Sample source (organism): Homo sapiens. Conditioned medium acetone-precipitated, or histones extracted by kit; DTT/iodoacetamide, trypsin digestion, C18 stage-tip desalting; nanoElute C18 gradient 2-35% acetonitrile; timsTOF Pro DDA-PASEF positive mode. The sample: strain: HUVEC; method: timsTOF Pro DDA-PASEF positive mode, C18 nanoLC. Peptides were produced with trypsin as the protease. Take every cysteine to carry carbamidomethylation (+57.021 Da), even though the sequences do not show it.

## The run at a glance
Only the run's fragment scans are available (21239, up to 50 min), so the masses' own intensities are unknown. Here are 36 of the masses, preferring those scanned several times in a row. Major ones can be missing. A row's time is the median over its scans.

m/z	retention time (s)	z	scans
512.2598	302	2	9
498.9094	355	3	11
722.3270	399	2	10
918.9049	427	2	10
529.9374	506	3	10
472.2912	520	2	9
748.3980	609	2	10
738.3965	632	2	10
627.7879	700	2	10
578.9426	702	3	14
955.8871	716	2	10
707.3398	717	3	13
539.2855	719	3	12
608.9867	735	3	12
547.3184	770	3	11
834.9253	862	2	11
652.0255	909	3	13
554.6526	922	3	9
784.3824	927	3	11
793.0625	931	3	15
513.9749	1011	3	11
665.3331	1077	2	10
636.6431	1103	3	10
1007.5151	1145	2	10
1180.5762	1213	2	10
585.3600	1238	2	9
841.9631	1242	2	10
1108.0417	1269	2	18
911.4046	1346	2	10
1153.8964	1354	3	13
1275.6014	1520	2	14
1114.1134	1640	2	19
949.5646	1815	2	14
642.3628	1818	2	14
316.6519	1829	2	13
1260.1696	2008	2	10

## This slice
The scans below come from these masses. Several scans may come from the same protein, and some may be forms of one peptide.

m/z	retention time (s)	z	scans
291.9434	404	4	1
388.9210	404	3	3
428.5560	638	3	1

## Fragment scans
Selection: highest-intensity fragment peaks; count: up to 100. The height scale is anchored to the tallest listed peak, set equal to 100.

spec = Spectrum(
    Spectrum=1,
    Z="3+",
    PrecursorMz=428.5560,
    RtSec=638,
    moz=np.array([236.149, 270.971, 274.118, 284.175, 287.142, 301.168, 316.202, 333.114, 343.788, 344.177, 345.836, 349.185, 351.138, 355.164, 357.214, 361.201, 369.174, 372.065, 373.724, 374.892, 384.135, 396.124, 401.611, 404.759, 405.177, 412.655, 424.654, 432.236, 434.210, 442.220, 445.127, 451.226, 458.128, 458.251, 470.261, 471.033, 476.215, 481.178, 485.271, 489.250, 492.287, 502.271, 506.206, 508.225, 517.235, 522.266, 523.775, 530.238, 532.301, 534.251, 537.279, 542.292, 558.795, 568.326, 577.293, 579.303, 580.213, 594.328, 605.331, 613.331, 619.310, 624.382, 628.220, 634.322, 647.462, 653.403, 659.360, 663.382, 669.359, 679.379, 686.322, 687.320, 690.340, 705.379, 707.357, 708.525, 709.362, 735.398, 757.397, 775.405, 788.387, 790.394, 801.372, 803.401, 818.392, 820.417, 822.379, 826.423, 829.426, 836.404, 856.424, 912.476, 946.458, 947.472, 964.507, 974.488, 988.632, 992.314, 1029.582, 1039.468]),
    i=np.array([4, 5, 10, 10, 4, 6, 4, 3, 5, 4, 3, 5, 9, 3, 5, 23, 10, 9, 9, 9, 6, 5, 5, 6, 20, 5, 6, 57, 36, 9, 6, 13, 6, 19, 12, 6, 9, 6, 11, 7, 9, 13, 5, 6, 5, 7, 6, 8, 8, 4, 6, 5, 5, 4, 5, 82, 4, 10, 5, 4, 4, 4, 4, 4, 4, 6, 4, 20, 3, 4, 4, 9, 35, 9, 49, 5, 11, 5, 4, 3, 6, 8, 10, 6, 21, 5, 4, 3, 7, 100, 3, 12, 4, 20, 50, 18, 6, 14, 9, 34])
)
Explained peaks: 361.201 y2 | 432.236 y3 | 579.303 y4 | 707.357 y5 | 836.404 y6 | 964.507 y7 | 577.293 b5 | 344.177 y2-NH3 | 690.340 y5-NH3 | 818.392 y6-H2O | 947.472 y7-NH3 | 523.775 y8-NH3 2+ | 357.214 int VKE | 405.177 int EQF | 476.215 int EQFA | 485.271 int VKEQ
Proposed sequence: GYVKEQFAWR
Certainty: very high, 99%
Competing matches: -
From: Small ribosomal subunit protein eS10 (RPS10, P46783)

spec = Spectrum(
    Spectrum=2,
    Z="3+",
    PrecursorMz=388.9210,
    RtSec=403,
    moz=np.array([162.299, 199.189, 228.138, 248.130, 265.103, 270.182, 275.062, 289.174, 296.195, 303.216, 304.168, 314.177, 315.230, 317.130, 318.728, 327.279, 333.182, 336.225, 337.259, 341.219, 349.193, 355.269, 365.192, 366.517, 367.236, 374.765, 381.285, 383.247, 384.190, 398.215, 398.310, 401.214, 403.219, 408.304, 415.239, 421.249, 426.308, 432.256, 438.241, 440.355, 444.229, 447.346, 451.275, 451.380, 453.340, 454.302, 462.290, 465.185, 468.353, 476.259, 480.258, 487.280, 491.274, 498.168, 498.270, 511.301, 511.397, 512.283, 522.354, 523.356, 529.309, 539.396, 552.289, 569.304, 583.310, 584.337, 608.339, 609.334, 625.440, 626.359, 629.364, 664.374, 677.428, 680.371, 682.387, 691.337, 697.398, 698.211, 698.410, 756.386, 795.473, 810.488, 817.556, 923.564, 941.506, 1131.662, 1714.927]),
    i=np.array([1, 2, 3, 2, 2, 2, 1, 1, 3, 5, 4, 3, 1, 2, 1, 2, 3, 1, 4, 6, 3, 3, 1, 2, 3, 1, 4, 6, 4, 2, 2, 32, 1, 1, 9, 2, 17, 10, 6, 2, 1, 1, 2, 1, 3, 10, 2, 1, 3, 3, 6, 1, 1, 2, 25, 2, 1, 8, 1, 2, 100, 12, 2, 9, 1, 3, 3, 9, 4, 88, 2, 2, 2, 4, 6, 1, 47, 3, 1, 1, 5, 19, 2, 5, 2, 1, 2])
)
Explained peaks: 303.216 y2 | 432.256 y3 | 529.309 y4 | 626.359 y5 | 697.398 y6 | 810.488 y7 | 923.564 y8 | 462.290 y8 2+ | 355.269 b3 | 468.353 b4 | 539.396 b5 | 318.728 b6 2+ | 511.301 y4-H2O | 512.283 y4-NH3 | 609.334 y5-NH3 | 680.371 y6-NH3 | 337.259 b3-H2O | 327.279 a3 | 511.397 a5 | 383.247 p-NH3 3+ | 426.308 int KIIA | 480.258 int PPER
Proposed sequence: IKIIAPPERK
Certainty: very high, 99%
Competing matches: -
From: Actin, cytoplasmic 2 (ACTG1, P63261) (or a close relative)

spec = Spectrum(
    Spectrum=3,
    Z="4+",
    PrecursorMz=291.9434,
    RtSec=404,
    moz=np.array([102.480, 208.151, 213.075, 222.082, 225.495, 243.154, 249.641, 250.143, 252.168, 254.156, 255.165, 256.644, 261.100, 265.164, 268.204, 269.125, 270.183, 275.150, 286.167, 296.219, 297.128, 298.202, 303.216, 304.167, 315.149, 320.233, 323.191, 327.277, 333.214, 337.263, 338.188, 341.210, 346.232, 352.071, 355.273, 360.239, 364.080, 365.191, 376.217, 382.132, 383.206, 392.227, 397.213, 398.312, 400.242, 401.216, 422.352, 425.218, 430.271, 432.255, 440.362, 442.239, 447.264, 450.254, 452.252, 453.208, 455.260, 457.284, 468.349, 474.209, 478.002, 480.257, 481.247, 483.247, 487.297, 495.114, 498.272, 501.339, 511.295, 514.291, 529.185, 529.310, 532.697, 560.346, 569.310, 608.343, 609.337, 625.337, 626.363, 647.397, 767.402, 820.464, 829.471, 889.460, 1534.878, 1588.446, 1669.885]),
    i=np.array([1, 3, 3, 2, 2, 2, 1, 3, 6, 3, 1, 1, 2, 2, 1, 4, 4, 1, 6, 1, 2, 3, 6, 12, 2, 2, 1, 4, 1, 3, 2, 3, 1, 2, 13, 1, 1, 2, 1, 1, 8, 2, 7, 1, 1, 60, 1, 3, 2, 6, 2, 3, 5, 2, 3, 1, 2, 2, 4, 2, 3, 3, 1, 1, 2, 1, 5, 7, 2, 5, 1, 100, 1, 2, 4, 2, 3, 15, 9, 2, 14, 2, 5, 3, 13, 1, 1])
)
The same neutral mass as scan 2, in a different charge state and at about the same time. Shared peaks include that scan's b3, b4, y2, y3, y4 and y5.
Explained peaks: 303.216 y2 | 432.255 y3 | 529.310 y4 | 626.363 y5 | 355.273 b3 | 468.349 b4 | 511.295 y4-H2O | 256.644 y4-NH3 2+ | 608.343 y5-H2O | 609.337 y5-NH3 | 337.263 b3-H2O | 327.277 a3 | 440.362 a4 | 365.191 int PER-H2O | 383.206 int PER | 480.257 int PPER
Proposed sequence: IKIIAPPERK
Certainty: very high, 99%
Competing matches: -
From: Actin, cytoplasmic 2 (ACTG1, P63261) (or a close relative)

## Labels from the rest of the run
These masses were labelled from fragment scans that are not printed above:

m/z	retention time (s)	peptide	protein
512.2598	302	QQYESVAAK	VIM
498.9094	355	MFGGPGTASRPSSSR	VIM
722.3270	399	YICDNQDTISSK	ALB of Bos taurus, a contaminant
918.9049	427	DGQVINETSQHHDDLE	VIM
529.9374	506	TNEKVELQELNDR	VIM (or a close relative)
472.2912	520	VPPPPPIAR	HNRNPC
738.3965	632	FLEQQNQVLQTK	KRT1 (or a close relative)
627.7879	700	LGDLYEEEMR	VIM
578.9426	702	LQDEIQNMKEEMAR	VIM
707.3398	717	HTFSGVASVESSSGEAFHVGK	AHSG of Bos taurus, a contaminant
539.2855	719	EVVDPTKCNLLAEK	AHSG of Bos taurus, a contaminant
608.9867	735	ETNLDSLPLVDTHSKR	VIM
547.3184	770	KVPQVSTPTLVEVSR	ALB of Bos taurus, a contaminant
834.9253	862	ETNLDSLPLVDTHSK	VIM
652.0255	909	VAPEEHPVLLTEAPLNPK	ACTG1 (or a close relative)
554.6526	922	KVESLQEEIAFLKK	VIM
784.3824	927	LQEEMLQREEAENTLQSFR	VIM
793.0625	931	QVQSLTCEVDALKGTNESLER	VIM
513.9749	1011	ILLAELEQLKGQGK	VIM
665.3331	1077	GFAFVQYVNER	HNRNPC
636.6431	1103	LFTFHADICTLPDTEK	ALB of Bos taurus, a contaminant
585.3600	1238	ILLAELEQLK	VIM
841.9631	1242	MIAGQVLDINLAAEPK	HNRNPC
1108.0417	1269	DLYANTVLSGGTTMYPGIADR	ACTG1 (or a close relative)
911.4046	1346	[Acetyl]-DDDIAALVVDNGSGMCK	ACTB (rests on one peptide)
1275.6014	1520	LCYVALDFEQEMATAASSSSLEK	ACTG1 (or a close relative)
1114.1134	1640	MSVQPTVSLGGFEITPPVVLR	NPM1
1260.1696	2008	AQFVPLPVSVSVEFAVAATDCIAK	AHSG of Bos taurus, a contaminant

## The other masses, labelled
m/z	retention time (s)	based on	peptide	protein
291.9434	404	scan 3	IKIIAPPERK	ACTG1 (or a close relative)
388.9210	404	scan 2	IKIIAPPERK	ACTG1 (or a close relative)
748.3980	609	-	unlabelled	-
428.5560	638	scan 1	GYVKEQFAWR	RPS10
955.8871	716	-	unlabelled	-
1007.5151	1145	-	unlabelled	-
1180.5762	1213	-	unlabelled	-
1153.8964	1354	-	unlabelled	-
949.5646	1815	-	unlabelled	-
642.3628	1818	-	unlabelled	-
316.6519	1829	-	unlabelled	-